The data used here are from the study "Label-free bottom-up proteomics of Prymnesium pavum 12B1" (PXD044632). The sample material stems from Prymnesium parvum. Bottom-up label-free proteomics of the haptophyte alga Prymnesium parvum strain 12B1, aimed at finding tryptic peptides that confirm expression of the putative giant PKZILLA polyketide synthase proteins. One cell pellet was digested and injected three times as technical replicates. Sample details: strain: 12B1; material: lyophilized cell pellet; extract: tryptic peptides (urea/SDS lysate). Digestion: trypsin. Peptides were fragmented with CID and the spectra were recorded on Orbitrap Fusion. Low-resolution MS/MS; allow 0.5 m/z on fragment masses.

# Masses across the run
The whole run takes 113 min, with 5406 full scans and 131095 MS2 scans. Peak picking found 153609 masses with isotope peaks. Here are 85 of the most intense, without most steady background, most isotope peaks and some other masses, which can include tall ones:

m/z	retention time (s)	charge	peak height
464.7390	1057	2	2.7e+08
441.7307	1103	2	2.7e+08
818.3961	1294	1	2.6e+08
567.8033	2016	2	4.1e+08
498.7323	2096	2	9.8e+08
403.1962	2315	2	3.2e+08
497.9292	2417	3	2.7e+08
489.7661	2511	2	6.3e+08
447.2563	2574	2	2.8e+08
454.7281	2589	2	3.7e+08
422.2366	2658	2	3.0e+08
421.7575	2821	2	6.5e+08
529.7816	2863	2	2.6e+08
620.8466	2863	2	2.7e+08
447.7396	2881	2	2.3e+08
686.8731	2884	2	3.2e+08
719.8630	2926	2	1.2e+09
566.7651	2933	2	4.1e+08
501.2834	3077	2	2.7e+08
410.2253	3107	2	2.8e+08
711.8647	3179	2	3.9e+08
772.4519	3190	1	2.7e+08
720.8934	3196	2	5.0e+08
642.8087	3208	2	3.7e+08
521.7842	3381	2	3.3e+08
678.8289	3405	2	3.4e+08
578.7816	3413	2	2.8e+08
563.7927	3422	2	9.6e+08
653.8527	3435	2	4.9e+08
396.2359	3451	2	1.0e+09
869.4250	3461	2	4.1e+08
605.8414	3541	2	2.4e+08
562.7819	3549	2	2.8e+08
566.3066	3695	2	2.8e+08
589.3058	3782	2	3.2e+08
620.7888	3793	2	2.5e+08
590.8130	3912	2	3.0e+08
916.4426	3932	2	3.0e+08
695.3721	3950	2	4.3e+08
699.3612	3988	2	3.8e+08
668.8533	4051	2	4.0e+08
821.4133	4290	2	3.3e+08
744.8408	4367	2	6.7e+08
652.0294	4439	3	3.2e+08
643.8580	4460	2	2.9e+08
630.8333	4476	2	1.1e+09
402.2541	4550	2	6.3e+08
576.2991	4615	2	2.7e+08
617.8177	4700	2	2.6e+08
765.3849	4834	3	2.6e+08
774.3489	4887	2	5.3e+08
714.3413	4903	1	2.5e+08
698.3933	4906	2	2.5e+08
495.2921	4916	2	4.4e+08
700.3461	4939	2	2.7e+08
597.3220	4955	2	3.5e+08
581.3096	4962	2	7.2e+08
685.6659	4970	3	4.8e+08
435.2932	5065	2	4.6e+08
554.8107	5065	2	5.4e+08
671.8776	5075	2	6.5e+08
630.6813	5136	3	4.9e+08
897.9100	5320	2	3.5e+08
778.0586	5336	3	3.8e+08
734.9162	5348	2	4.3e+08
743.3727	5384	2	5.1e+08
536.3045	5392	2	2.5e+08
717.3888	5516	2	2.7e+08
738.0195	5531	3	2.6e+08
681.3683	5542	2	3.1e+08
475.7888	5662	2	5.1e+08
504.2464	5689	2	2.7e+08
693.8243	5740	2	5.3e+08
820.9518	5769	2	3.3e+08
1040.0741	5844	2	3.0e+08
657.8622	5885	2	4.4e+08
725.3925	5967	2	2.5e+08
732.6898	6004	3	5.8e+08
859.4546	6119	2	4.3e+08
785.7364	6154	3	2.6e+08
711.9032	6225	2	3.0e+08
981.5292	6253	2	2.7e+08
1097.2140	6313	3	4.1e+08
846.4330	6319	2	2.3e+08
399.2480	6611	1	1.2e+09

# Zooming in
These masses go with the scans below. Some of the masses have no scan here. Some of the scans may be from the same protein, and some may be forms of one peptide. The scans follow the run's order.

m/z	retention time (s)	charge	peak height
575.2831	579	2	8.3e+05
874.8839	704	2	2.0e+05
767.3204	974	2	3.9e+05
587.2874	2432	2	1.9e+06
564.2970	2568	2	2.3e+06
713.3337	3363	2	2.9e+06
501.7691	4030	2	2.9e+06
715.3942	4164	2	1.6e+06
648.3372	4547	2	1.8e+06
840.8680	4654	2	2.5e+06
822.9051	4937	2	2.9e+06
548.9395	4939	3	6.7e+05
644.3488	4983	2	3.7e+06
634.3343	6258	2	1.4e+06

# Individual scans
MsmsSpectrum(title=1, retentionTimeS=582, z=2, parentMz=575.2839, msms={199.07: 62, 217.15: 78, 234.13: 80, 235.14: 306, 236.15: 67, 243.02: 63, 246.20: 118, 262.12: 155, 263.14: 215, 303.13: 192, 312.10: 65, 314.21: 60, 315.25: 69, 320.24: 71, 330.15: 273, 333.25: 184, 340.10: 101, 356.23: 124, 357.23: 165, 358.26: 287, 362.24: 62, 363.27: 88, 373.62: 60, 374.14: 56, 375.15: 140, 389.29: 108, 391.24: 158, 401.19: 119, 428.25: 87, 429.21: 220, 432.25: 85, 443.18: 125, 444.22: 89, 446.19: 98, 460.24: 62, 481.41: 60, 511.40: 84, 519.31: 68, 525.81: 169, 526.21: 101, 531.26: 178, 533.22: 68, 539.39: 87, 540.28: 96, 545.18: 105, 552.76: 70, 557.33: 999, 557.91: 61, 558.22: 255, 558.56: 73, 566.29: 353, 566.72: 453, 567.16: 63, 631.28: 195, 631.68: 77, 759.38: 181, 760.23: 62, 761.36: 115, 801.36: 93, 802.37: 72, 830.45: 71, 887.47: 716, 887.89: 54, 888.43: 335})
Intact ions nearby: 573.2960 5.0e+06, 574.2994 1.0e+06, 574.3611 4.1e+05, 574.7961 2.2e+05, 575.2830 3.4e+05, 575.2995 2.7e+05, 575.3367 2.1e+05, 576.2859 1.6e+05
Proposed peptides: {"VYGAQNQNQK": "confident, 99%"}
Fragment ions:
389.29  y3
631.28  y5
759.38  y6
830.45  y7
887.47  y8
525.81  y9²⁺
263.14  b2
320.24  b3
391.24  b4
519.31  b5
761.36  b7
374.14  b4-NH3
235.14  a2
363.27  a4
566.72  parent-H2O²⁺
760.23  y6+i

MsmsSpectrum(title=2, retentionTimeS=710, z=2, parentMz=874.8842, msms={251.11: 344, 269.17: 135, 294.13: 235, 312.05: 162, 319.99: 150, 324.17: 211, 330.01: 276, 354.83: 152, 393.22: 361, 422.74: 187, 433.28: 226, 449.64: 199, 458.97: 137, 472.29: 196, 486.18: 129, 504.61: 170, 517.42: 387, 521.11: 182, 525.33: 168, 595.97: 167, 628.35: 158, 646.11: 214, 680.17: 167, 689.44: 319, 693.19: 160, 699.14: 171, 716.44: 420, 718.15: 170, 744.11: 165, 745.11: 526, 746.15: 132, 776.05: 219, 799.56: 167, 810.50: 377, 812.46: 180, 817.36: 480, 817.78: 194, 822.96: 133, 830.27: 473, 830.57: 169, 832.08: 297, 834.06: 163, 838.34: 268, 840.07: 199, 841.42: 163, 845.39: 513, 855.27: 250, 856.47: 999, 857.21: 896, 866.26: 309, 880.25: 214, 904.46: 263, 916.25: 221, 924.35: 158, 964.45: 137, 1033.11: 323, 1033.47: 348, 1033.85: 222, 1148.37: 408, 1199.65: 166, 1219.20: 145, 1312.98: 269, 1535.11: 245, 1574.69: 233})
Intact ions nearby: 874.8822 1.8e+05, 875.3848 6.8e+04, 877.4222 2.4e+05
Proposed peptides: {"SKGGEAADESQGQAEER": "confident, 99%"}
Fragment ions:
433.28  y3
689.44  y6
817.36  y7
904.46  y8
1033.47  y9
517.42  y9²⁺
1148.37  y10
646.11  y12²⁺
330.01  b4
716.44  b8
845.39  b9
1574.69  b16
486.18  y4-H2O
312.05  b4-H2O
866.26  parent-H2O²⁺

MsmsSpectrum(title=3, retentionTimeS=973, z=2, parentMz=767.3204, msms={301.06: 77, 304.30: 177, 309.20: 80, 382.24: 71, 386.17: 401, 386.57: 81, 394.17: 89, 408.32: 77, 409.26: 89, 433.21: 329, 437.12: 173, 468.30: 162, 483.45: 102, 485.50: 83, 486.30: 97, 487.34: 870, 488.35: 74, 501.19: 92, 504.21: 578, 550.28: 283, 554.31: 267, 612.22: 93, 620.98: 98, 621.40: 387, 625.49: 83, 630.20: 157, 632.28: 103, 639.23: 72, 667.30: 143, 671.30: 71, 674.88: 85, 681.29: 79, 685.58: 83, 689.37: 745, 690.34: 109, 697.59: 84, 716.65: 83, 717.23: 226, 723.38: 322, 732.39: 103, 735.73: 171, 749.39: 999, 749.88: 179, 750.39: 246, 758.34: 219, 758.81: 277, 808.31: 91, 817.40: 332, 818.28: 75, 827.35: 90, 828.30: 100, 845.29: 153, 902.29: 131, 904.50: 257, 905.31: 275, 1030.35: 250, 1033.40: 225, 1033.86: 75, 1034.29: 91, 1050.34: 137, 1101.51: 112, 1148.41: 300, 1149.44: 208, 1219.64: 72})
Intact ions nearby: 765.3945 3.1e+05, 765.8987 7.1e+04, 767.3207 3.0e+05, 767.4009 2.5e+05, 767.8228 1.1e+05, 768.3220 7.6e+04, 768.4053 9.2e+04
Compared with scan 2, this peptide measures about 215.13 Da lighter. Shared peaks include that scan's y3, y6, y7, y8, y9 and y10. Moved by the same mass: scan 2's b8 to 501.19 (b6 here), b9 to 630.20 (b7 here).
Proposed peptides: {"GGEAADESQGQAEER": "confident, 99%"}
Fragment ions:
304.30  y2
433.21  y3
504.21  y4
632.28  y5
689.37  y6
817.40  y7
409.26  y7²⁺
904.50  y8
1033.40  y9
1148.41  y10
1219.64  y11
386.17  b5
501.19  b6
630.20  b7
717.23  b8
845.29  b9
902.29  b10
1030.35  b11
1101.51  b12
671.30  y6-H2O
612.22  b7-H2O
827.35  b9-H2O
828.30  b9-NH3
758.34  parent-H2O²⁺
690.34  y6+i
818.28  y7+i
1149.44  y10+i

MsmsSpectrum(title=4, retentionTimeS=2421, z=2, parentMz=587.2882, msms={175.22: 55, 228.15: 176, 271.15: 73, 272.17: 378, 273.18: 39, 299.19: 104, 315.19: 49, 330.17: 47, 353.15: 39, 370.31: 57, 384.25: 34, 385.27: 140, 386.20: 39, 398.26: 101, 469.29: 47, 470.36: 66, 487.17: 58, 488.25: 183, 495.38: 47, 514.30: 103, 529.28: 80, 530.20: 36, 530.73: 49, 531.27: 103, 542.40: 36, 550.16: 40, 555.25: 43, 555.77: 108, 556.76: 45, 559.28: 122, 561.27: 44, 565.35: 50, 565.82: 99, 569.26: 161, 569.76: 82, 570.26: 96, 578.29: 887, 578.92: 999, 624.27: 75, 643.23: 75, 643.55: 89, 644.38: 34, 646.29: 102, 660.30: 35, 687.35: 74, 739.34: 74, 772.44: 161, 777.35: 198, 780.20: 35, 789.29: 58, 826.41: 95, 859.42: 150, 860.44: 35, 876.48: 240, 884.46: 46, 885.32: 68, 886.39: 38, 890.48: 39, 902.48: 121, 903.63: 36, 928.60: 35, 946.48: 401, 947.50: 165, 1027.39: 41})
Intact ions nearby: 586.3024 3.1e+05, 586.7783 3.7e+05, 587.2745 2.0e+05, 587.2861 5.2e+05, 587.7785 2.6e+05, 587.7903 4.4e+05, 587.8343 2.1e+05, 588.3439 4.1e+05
Proposed peptides: {"LNSSEEELPR": "confident, 99%"}
Fragment ions:
175.22  y1
272.17  y2
385.27  y3
514.30  y4
643.55  y5
772.44  y6
859.42  y7
946.48  y8
530.73  y9²⁺
228.15  b2
315.19  b3
531.27  b5
660.30  b6
789.29  b7
902.48  b8
384.25  b4-H2O
643.23  b6-NH3
884.46  b8-H2O
885.32  b8-NH3
578.29  parent-H2O²⁺
386.20  y3+i
644.38  y5+i
860.44  y7+i
886.39  b8-NH3+i
903.63  b8+i
947.50  y8+i

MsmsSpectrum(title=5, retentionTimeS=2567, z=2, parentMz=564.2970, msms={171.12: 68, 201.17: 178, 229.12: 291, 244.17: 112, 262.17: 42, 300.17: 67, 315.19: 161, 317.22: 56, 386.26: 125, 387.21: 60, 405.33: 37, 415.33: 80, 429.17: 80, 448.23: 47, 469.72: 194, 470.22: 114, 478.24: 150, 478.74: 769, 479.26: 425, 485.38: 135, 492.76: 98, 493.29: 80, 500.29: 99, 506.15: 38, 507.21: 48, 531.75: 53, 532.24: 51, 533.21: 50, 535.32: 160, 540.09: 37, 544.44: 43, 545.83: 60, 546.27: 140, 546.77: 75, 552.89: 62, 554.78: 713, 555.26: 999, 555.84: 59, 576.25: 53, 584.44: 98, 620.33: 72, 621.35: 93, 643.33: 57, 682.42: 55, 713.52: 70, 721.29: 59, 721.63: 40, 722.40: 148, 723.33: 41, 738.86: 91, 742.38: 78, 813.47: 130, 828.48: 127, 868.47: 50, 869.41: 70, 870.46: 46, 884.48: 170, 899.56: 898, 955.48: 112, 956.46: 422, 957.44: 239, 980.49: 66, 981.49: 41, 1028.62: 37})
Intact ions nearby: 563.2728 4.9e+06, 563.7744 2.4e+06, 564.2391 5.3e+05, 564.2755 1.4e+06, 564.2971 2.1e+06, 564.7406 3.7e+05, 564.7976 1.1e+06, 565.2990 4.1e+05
Proposed peptides: {"VEADEVVAAPK": "confident, 99%"}
Fragment ions:
244.17  y2
315.19  y3
386.26  y4
485.38  y5
584.44  y6
713.52  y7
828.48  y8
899.56  y9
1028.62  y10
229.12  b2
300.17  b3
643.33  b6
742.38  b7
813.47  b8
884.48  b9
981.49  b10
201.17  a2
555.26  parent-H2O²⁺

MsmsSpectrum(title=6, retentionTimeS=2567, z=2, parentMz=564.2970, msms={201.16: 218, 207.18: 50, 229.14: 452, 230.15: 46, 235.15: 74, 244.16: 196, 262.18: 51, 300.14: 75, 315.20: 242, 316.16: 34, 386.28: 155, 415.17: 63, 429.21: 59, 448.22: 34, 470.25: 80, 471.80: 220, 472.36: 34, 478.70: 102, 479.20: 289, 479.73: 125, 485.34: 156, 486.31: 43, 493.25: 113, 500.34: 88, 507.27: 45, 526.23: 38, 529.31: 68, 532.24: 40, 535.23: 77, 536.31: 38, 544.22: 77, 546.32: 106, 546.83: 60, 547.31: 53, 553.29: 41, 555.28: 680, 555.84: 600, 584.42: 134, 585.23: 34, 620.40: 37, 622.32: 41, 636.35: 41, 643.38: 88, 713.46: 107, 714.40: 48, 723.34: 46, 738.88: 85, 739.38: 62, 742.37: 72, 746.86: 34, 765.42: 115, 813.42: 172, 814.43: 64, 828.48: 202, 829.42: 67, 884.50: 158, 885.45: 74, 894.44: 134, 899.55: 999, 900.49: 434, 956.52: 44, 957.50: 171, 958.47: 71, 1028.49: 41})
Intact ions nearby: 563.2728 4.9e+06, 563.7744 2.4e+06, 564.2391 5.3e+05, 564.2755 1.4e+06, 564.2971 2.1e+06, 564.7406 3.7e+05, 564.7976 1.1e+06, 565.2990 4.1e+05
The same precursor as scan 5 and at about the same time. Recurring here: that scan's y3, y4, y5, y6, y7, y8, y9 and y10.
Proposed peptides: {"VEADEVVAAPK": "confident, 99%"}
Fragment ions:
244.16  y2
315.20  y3
386.28  y4
485.34  y5
584.42  y6
713.46  y7
828.48  y8
899.55  y9
1028.49  y10
229.14  b2
300.14  b3
415.17  b4
544.22  b5
643.38  b6
742.37  b7
813.42  b8
884.50  b9
526.23  b5-H2O
201.16  a2
555.28  parent-H2O²⁺
486.31  y5+i
585.23  y6+i
814.43  b8+i
829.42  y8+i
885.45  b9+i
900.49  y9+i

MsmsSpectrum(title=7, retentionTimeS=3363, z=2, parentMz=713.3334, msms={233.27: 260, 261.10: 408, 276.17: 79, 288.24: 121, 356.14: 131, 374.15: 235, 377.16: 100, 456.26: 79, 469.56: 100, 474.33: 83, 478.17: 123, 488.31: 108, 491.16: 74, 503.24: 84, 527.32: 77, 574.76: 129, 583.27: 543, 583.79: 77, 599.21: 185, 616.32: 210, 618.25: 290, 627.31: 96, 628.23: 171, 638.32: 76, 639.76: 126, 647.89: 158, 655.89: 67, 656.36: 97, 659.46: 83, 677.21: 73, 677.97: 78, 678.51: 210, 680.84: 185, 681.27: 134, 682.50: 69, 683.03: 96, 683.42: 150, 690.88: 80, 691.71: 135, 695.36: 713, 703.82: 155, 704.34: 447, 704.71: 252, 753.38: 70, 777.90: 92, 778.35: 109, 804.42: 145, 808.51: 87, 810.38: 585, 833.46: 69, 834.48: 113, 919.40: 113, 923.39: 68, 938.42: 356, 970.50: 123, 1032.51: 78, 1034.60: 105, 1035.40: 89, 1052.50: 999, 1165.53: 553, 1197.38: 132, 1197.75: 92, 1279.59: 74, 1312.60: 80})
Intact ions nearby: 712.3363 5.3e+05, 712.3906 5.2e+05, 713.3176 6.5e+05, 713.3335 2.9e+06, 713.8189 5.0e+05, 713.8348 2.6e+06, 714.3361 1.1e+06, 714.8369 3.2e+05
Proposed peptides: {"FLLNQDGC(+57.02)TTEK": "confident, 99%"}
Fragment ions:
276.17  y2
377.16  y3
478.17  y4
638.32  y5
695.36  y6
810.38  y7
938.42  y8
1052.50  y9
1165.53  y10
583.27  y10²⁺
639.76  y11²⁺
261.10  b2
374.15  b3
488.31  b4
616.32  b5
1279.59  b11
677.21  y6-H2O
1032.51  b9-NH3
233.27  a2
704.34  parent-H2O²⁺

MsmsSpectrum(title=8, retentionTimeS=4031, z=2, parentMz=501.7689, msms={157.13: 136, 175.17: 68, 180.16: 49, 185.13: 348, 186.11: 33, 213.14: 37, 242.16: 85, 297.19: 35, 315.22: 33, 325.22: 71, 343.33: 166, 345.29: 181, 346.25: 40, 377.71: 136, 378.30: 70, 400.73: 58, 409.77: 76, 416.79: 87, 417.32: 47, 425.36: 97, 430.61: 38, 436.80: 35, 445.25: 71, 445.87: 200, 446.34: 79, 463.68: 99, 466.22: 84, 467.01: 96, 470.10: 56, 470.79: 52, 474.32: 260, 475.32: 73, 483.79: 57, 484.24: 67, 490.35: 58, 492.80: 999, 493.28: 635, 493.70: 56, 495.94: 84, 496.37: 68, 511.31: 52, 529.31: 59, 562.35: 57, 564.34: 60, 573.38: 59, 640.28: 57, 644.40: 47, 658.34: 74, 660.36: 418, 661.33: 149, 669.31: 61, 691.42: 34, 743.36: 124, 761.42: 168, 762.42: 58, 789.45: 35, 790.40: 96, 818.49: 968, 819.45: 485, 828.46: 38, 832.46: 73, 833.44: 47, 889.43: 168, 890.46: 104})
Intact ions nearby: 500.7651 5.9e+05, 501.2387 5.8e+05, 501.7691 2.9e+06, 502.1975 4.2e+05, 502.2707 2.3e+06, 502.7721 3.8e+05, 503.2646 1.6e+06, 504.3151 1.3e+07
Proposed peptides: {"LAGTWEGLR": "confident, 99%"}
Fragment ions:
175.17  y1
345.29  y3
474.32  y4
660.36  y5
761.42  y6
818.49  y7
409.77  y7²⁺
889.43  y8
445.25  y8²⁺
185.13  b2
242.16  b3
343.33  b4
529.31  b5
658.34  b6
828.46  b8
743.36  y6-H2O
325.22  b4-H2O
511.31  b5-H2O
640.28  b6-H2O
315.22  a4
157.13  a2 or y1-H2O
492.80  parent-H2O²⁺
475.32  y4+i
661.33  y5+i
762.42  y6+i
819.45  y7+i
890.46  y8+i

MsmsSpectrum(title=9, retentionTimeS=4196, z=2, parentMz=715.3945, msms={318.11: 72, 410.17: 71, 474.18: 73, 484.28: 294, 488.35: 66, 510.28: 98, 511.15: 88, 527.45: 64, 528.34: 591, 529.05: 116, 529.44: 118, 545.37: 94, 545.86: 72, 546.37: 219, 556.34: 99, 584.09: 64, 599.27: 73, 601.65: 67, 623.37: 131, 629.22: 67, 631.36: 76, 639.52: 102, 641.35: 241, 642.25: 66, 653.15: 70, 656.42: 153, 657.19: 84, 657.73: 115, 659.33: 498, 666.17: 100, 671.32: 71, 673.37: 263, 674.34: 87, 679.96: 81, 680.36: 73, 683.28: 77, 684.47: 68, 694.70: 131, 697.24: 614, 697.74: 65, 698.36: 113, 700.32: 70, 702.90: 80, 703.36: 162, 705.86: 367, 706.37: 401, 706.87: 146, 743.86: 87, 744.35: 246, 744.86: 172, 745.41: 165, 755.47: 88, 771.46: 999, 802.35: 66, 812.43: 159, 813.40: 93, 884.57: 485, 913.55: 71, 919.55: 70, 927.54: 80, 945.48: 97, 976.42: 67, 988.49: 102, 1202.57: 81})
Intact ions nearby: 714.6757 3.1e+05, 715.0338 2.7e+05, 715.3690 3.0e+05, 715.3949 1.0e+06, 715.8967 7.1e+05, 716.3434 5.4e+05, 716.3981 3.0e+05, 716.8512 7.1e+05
Proposed peptides: {"ITTTELPSINAAAK": "probable, 90%"}
Fragment ions:
474.18  y5
771.46  y8
884.57  y9
546.37  b5
659.33  b6
656.42  y7-H2O
528.34  b5-H2O
641.35  b6-H2O
631.36  a6
706.37  parent-H2O²⁺
642.25  b6-H2O+i

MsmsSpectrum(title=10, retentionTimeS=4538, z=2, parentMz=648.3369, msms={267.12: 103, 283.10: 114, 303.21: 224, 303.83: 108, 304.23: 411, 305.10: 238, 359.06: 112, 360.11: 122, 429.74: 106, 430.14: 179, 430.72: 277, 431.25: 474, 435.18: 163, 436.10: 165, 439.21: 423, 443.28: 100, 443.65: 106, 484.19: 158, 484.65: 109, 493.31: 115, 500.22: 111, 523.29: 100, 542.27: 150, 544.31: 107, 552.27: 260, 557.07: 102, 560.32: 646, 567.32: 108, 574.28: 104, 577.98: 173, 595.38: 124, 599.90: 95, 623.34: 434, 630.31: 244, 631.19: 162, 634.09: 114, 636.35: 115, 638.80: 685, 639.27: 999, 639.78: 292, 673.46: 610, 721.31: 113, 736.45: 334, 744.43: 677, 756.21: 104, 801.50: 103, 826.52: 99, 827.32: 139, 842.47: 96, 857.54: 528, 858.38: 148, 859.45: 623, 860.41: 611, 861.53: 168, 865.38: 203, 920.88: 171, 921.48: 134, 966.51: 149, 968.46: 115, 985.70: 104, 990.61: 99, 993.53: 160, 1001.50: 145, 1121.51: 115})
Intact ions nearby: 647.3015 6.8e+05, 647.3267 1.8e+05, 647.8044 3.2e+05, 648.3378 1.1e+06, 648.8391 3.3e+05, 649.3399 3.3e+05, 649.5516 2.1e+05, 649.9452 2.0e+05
Proposed peptides: {"FYQLALEQQR": "confident, 99%"}
Fragment ions:
303.21  y2
431.25  y3
560.32  y4
673.46  y5
744.43  y6
857.54  y7
985.70  y8
493.31  y8²⁺
439.21  b3
552.27  b4
623.34  b5
736.45  b6
865.38  b7
993.53  b8
1121.51  b9
542.27  y4-H2O
283.10  a2
595.38  a5
639.27  parent-H2O²⁺
858.38  y7+i

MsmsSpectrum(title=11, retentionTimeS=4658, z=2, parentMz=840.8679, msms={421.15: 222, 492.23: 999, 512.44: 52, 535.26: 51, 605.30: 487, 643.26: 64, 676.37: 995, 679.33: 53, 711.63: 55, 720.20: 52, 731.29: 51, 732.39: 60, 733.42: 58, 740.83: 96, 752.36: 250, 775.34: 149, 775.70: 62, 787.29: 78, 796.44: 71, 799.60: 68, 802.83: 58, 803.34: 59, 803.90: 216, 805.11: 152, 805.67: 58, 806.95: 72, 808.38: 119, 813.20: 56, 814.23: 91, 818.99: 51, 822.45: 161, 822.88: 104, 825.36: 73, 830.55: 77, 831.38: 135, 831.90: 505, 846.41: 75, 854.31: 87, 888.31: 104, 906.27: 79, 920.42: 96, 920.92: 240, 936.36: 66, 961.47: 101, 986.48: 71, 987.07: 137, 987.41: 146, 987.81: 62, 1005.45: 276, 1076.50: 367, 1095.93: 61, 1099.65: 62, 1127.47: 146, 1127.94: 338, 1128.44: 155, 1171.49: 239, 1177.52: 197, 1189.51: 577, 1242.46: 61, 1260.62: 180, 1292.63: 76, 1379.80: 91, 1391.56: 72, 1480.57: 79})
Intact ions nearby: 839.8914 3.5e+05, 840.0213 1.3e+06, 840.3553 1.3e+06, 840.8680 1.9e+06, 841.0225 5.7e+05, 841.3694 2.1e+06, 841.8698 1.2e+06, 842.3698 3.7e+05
Proposed peptides: {"AETSDTDDAVALAMDR": "confident, 99%"}
Fragment ions:
421.15  y3
492.23  y4
605.30  y5
676.37  y6
775.34  y7
846.41  y8
961.47  y9
1076.50  y10
1177.52  y11
1292.63  y12
1379.80  y13
1480.57  y14
740.83  y14²⁺
720.20  b7
906.27  b9
1005.45  b10
1189.51  b12
1260.62  b13
1391.56  b14
888.31  b9-H2O
987.41  b10-H2O
1171.49  b12-H2O
1242.46  b13-H2O
831.90  parent-H2O²⁺

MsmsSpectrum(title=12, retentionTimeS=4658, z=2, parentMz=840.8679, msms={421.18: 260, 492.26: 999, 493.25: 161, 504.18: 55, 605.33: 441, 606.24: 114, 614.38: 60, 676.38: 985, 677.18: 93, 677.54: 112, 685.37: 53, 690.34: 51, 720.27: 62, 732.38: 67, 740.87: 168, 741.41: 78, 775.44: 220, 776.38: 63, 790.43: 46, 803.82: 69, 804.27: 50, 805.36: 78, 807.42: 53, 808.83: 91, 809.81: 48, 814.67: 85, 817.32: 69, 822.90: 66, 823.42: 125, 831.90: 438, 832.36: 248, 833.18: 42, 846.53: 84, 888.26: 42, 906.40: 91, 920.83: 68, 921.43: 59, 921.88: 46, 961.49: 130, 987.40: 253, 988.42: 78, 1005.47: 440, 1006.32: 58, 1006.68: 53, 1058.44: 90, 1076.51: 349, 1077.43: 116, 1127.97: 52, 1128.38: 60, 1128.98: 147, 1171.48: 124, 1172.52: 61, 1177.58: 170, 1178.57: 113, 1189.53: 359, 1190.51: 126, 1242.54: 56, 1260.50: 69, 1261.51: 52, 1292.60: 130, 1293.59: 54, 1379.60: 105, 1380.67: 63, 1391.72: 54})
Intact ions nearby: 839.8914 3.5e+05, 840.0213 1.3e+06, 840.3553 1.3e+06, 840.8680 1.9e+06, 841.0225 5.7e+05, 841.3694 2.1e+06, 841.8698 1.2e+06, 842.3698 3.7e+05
Same precursor as scan 11 and at about the same time. The peaks in common include that scan's y7, y8, y9, y10, y11, y12, y13 and y14²⁺.
Proposed peptides: {"AETSDTDDAVALAMDR": "confident, 99%"}
Fragment ions:
421.18  y3
492.26  y4
605.33  y5
676.38  y6
775.44  y7
846.53  y8
961.49  y9
1076.51  y10
1177.58  y11
1292.60  y12
1379.60  y13
690.34  y13²⁺
740.87  y14²⁺
805.36  y15²⁺
504.18  b5
720.27  b7
906.40  b9
1005.47  b10
1189.53  b12
1260.50  b13
1391.72  b14
817.32  b8-H2O
888.26  b9-H2O
987.40  b10-H2O
1058.44  b11-H2O
1171.48  b12-H2O
1242.54  b13-H2O
807.42  a8
831.90  parent-H2O²⁺
493.25  y4+i
606.24  y5+i
776.38  y7+i
1006.32  b10+i
1077.43  y10+i
1178.57  y11+i
1190.51  b12+i
1261.51  b13+i
1293.59  y12+i
1380.67  y13+i

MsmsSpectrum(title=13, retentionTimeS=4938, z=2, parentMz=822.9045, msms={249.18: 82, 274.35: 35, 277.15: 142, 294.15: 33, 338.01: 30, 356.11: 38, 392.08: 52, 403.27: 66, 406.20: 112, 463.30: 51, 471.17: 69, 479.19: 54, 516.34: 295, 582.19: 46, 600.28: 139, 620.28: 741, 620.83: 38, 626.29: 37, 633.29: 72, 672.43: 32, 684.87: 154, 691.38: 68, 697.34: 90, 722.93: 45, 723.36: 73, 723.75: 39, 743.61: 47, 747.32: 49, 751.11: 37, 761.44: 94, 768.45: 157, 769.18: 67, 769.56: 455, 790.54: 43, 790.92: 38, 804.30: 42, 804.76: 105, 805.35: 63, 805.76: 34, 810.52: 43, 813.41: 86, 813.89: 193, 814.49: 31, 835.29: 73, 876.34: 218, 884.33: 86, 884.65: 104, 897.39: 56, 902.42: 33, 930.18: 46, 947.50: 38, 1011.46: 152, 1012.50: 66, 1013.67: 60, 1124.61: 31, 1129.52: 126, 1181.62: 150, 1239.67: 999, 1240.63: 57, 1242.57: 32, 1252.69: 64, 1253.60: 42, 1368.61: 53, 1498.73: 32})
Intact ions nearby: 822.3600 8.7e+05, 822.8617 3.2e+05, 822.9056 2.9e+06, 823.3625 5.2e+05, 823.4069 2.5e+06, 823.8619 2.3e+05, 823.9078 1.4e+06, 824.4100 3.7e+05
Proposed peptides: {"LYEPEEDPGVLEVR": "confident, 99%"}
Fragment ions:
274.35  y2
403.27  y3
516.34  y4
672.43  y6
769.56  y7
884.65  y8
1239.67  y11
620.28  y11²⁺
1368.61  y12
684.87  y12²⁺
277.15  b2
406.20  b3
761.44  b6
876.34  b7
1129.52  b10
1242.57  b11
1124.61  y10-H2O
249.18  a2
813.89  parent-H2O²⁺
1240.63  y11+i

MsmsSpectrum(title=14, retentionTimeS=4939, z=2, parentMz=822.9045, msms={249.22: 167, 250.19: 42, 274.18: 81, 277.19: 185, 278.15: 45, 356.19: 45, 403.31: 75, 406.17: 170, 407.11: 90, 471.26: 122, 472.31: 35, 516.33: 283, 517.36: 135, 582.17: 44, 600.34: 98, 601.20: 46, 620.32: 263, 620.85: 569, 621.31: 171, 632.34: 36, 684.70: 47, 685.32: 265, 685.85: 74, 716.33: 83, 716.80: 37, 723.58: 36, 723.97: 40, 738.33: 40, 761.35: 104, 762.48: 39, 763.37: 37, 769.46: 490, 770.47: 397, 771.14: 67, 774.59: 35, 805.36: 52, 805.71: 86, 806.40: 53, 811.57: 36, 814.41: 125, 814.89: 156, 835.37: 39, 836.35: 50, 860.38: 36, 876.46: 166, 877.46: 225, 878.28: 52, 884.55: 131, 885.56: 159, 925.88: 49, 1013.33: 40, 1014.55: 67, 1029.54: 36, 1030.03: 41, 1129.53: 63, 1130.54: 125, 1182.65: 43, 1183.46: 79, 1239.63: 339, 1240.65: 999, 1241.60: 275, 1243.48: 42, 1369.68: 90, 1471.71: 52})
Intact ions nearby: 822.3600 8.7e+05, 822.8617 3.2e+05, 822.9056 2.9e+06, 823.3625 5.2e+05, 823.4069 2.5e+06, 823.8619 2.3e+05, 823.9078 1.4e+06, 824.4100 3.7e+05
Same precursor as scan 13 and at about the same time. Recurring here: scan 13's y2, y3, y4, y7, y8, y11, y11²⁺ and y12²⁺.
Proposed peptides: {"LYEPEEDPGVLEVR": "confident, 99%"}
Fragment ions:
274.18  y2
403.31  y3
516.33  y4
769.46  y7
884.55  y8
1239.63  y11
620.32  y11²⁺
685.32  y12²⁺
277.19  b2
406.17  b3
632.34  b5
761.35  b6
876.46  b7
1129.53  b10
249.22  a2
814.89  parent-NH3²⁺
762.48  b6+i

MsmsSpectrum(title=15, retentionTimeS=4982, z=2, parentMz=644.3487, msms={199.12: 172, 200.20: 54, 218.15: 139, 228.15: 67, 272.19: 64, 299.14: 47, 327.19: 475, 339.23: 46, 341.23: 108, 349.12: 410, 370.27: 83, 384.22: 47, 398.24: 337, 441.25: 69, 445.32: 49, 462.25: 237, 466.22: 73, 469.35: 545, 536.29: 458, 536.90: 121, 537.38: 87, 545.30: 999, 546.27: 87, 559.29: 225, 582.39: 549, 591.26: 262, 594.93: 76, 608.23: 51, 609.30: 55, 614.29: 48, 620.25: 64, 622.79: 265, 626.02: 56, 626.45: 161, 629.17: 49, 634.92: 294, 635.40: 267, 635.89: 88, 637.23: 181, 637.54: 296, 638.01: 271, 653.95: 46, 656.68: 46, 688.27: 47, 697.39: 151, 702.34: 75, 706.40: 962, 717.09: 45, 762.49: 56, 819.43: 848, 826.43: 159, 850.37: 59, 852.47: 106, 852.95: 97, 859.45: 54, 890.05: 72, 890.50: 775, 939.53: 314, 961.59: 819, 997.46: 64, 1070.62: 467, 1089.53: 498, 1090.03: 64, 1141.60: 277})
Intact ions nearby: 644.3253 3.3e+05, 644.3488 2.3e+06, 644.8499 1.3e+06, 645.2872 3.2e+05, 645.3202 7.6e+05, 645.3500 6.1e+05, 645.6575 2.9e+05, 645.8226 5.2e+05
Proposed peptides: {"VVQAALDEIMAK": "confident, 99%"}
Fragment ions:
218.15  y2
349.12  y3
462.25  y4
591.26  y5
706.40  y6
819.43  y7
890.50  y8
961.59  y9
1089.53  y10
545.30  y10²⁺
594.93  y11²⁺
199.12  b2
327.19  b3
398.24  b4
469.35  b5
582.39  b6
697.39  b7
826.43  b8
939.53  b9
1070.62  b10
1141.60  b11
445.32  y4-NH3
688.27  y6-H2O
299.14  a3
370.27  a4
441.25  a5
635.40  parent-H2O²⁺

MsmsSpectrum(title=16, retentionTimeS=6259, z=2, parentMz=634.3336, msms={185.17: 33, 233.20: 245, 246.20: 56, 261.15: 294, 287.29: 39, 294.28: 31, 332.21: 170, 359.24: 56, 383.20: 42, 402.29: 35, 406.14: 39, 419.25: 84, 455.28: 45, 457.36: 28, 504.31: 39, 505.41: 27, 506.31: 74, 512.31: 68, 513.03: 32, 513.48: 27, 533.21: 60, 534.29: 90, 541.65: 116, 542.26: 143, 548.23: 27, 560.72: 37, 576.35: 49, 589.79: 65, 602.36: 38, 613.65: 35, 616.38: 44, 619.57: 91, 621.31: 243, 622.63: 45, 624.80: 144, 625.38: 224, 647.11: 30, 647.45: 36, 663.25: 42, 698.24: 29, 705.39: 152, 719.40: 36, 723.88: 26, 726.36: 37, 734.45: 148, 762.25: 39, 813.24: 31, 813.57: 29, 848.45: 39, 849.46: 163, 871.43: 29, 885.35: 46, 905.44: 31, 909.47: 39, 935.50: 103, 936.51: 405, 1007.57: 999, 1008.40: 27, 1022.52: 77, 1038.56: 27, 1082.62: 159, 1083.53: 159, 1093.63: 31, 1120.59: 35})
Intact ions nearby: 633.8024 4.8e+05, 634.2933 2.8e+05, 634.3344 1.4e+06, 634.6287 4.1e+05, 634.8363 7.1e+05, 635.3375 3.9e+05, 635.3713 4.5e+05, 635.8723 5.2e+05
Proposed peptides: {"FLASDIDFLAR": "confident, 99%"}
Fragment ions:
246.20  y2
359.24  y3
506.31  y4
621.31  y5
734.45  y6
849.46  y7
936.51  y8
1007.57  y9
504.31  y9²⁺
1120.59  y10
261.15  b2
332.21  b3
419.25  b4
534.29  b5
647.45  b6
762.25  b7
909.47  b8
1022.52  b9
1093.63  b10
233.20  a2
625.38  parent-H2O²⁺
1008.40  y9+i

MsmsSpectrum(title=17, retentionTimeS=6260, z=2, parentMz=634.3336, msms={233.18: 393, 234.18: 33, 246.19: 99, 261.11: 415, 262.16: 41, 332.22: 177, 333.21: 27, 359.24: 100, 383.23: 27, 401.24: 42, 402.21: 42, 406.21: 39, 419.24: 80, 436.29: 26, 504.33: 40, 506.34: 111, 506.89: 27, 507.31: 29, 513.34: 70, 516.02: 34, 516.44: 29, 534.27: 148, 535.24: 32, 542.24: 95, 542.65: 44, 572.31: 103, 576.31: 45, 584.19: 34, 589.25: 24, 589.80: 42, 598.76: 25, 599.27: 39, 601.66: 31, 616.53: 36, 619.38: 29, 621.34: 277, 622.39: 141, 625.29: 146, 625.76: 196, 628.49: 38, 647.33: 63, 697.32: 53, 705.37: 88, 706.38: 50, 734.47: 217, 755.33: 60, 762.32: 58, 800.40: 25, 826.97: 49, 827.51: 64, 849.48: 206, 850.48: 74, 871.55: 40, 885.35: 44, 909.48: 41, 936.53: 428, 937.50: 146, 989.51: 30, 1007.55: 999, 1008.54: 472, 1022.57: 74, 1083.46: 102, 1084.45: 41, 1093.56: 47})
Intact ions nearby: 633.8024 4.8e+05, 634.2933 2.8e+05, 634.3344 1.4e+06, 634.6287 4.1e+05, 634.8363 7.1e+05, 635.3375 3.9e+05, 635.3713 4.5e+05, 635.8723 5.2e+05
Same precursor as scan 16 and at about the same time. The peaks in common include scan 16's y3, y4, y5, y6, y7, y8, y9 and y9²⁺.
Proposed peptides: {"FLASDIDFLAR": "confident, 99%"}
Fragment ions:
246.19  y2
359.24  y3
506.34  y4
621.34  y5
734.47  y6
849.48  y7
936.53  y8
1007.55  y9
504.33  y9²⁺
261.11  b2
332.22  b3
419.24  b4
534.27  b5
647.33  b6
762.32  b7
909.48  b8
1022.57  b9
1093.56  b10
989.51  y9-H2O
401.24  b4-H2O
233.18  a2
619.38  a6
625.29  parent-H2O²⁺
535.24  b5+i
622.39  y5+i
850.48  y7+i
937.50  y8+i
1008.54  y9+i

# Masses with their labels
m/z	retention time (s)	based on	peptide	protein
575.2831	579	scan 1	VYGAQNQNQK	CCR4-NOT transcription complex subunit 3 (A0AB34K8F4)
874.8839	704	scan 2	SKGGEAADESQGQAEER	Bile salt export pump (A0AB34JDX3)
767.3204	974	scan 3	GGEAADESQGQAEER	Bile salt export pump (A0AB34JDX3)
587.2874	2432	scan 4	LNSSEEELPR	Transaldolase (A0AB34JFS8)
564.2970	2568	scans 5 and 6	VEADEVVAAPK	Bile salt export pump (A0AB34JDX3)
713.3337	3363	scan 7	FLLNQDGC(+57.02)TTEK	Transaldolase (A0AB34JFS8)
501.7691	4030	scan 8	LAGTWEGLR	Transaldolase (A0AB34JFS8)
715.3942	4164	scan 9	ITTTELPSINAAAK	CCR4-NOT transcription complex subunit 3 (A0AB34K8F4)
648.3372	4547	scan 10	FYQLALEQQR	Bile salt export pump (A0AB34JDX3)
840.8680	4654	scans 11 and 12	AETSDTDDAVALAMDR	Transaldolase (A0AB34JFS8)
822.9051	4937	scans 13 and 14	LYEPEEDPGVLEVR	Transaldolase (A0AB34JFS8)
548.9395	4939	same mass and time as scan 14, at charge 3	LYEPEEDPGVLEVR	Transaldolase (A0AB34JFS8)
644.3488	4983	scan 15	VVQAALDEIMAK	Bile salt export pump (A0AB34JDX3)
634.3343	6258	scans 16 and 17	FLASDIDFLAR	Uncharacterized protein (A0AB34JLQ4)

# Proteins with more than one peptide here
- Scans 1 and 9: 2 peptides of CCR4-NOT transcription complex subunit 3 (AB1Y20_000584, A0AB34K8F4). These scans cover residues 32-41 and 298-311 of its 715 residues.
- Scans 2, 3, 5, 6, 10 and 15: 5 peptides of Bile salt export pump (AB1Y20_022868, A0AB34JDX3). These scans cover residues 623-634, 680-689, 745-755 and 964-980 of its 1364 residues.
- Scans 4, 7, 8, 11, 12, 13 and 14: 5 peptides of Transaldolase (AB1Y20_023295, A0AB34JFS8). These scans cover residues 105-120, 177-185, 240-253, 305-314 and 342-353 of its 378 residues.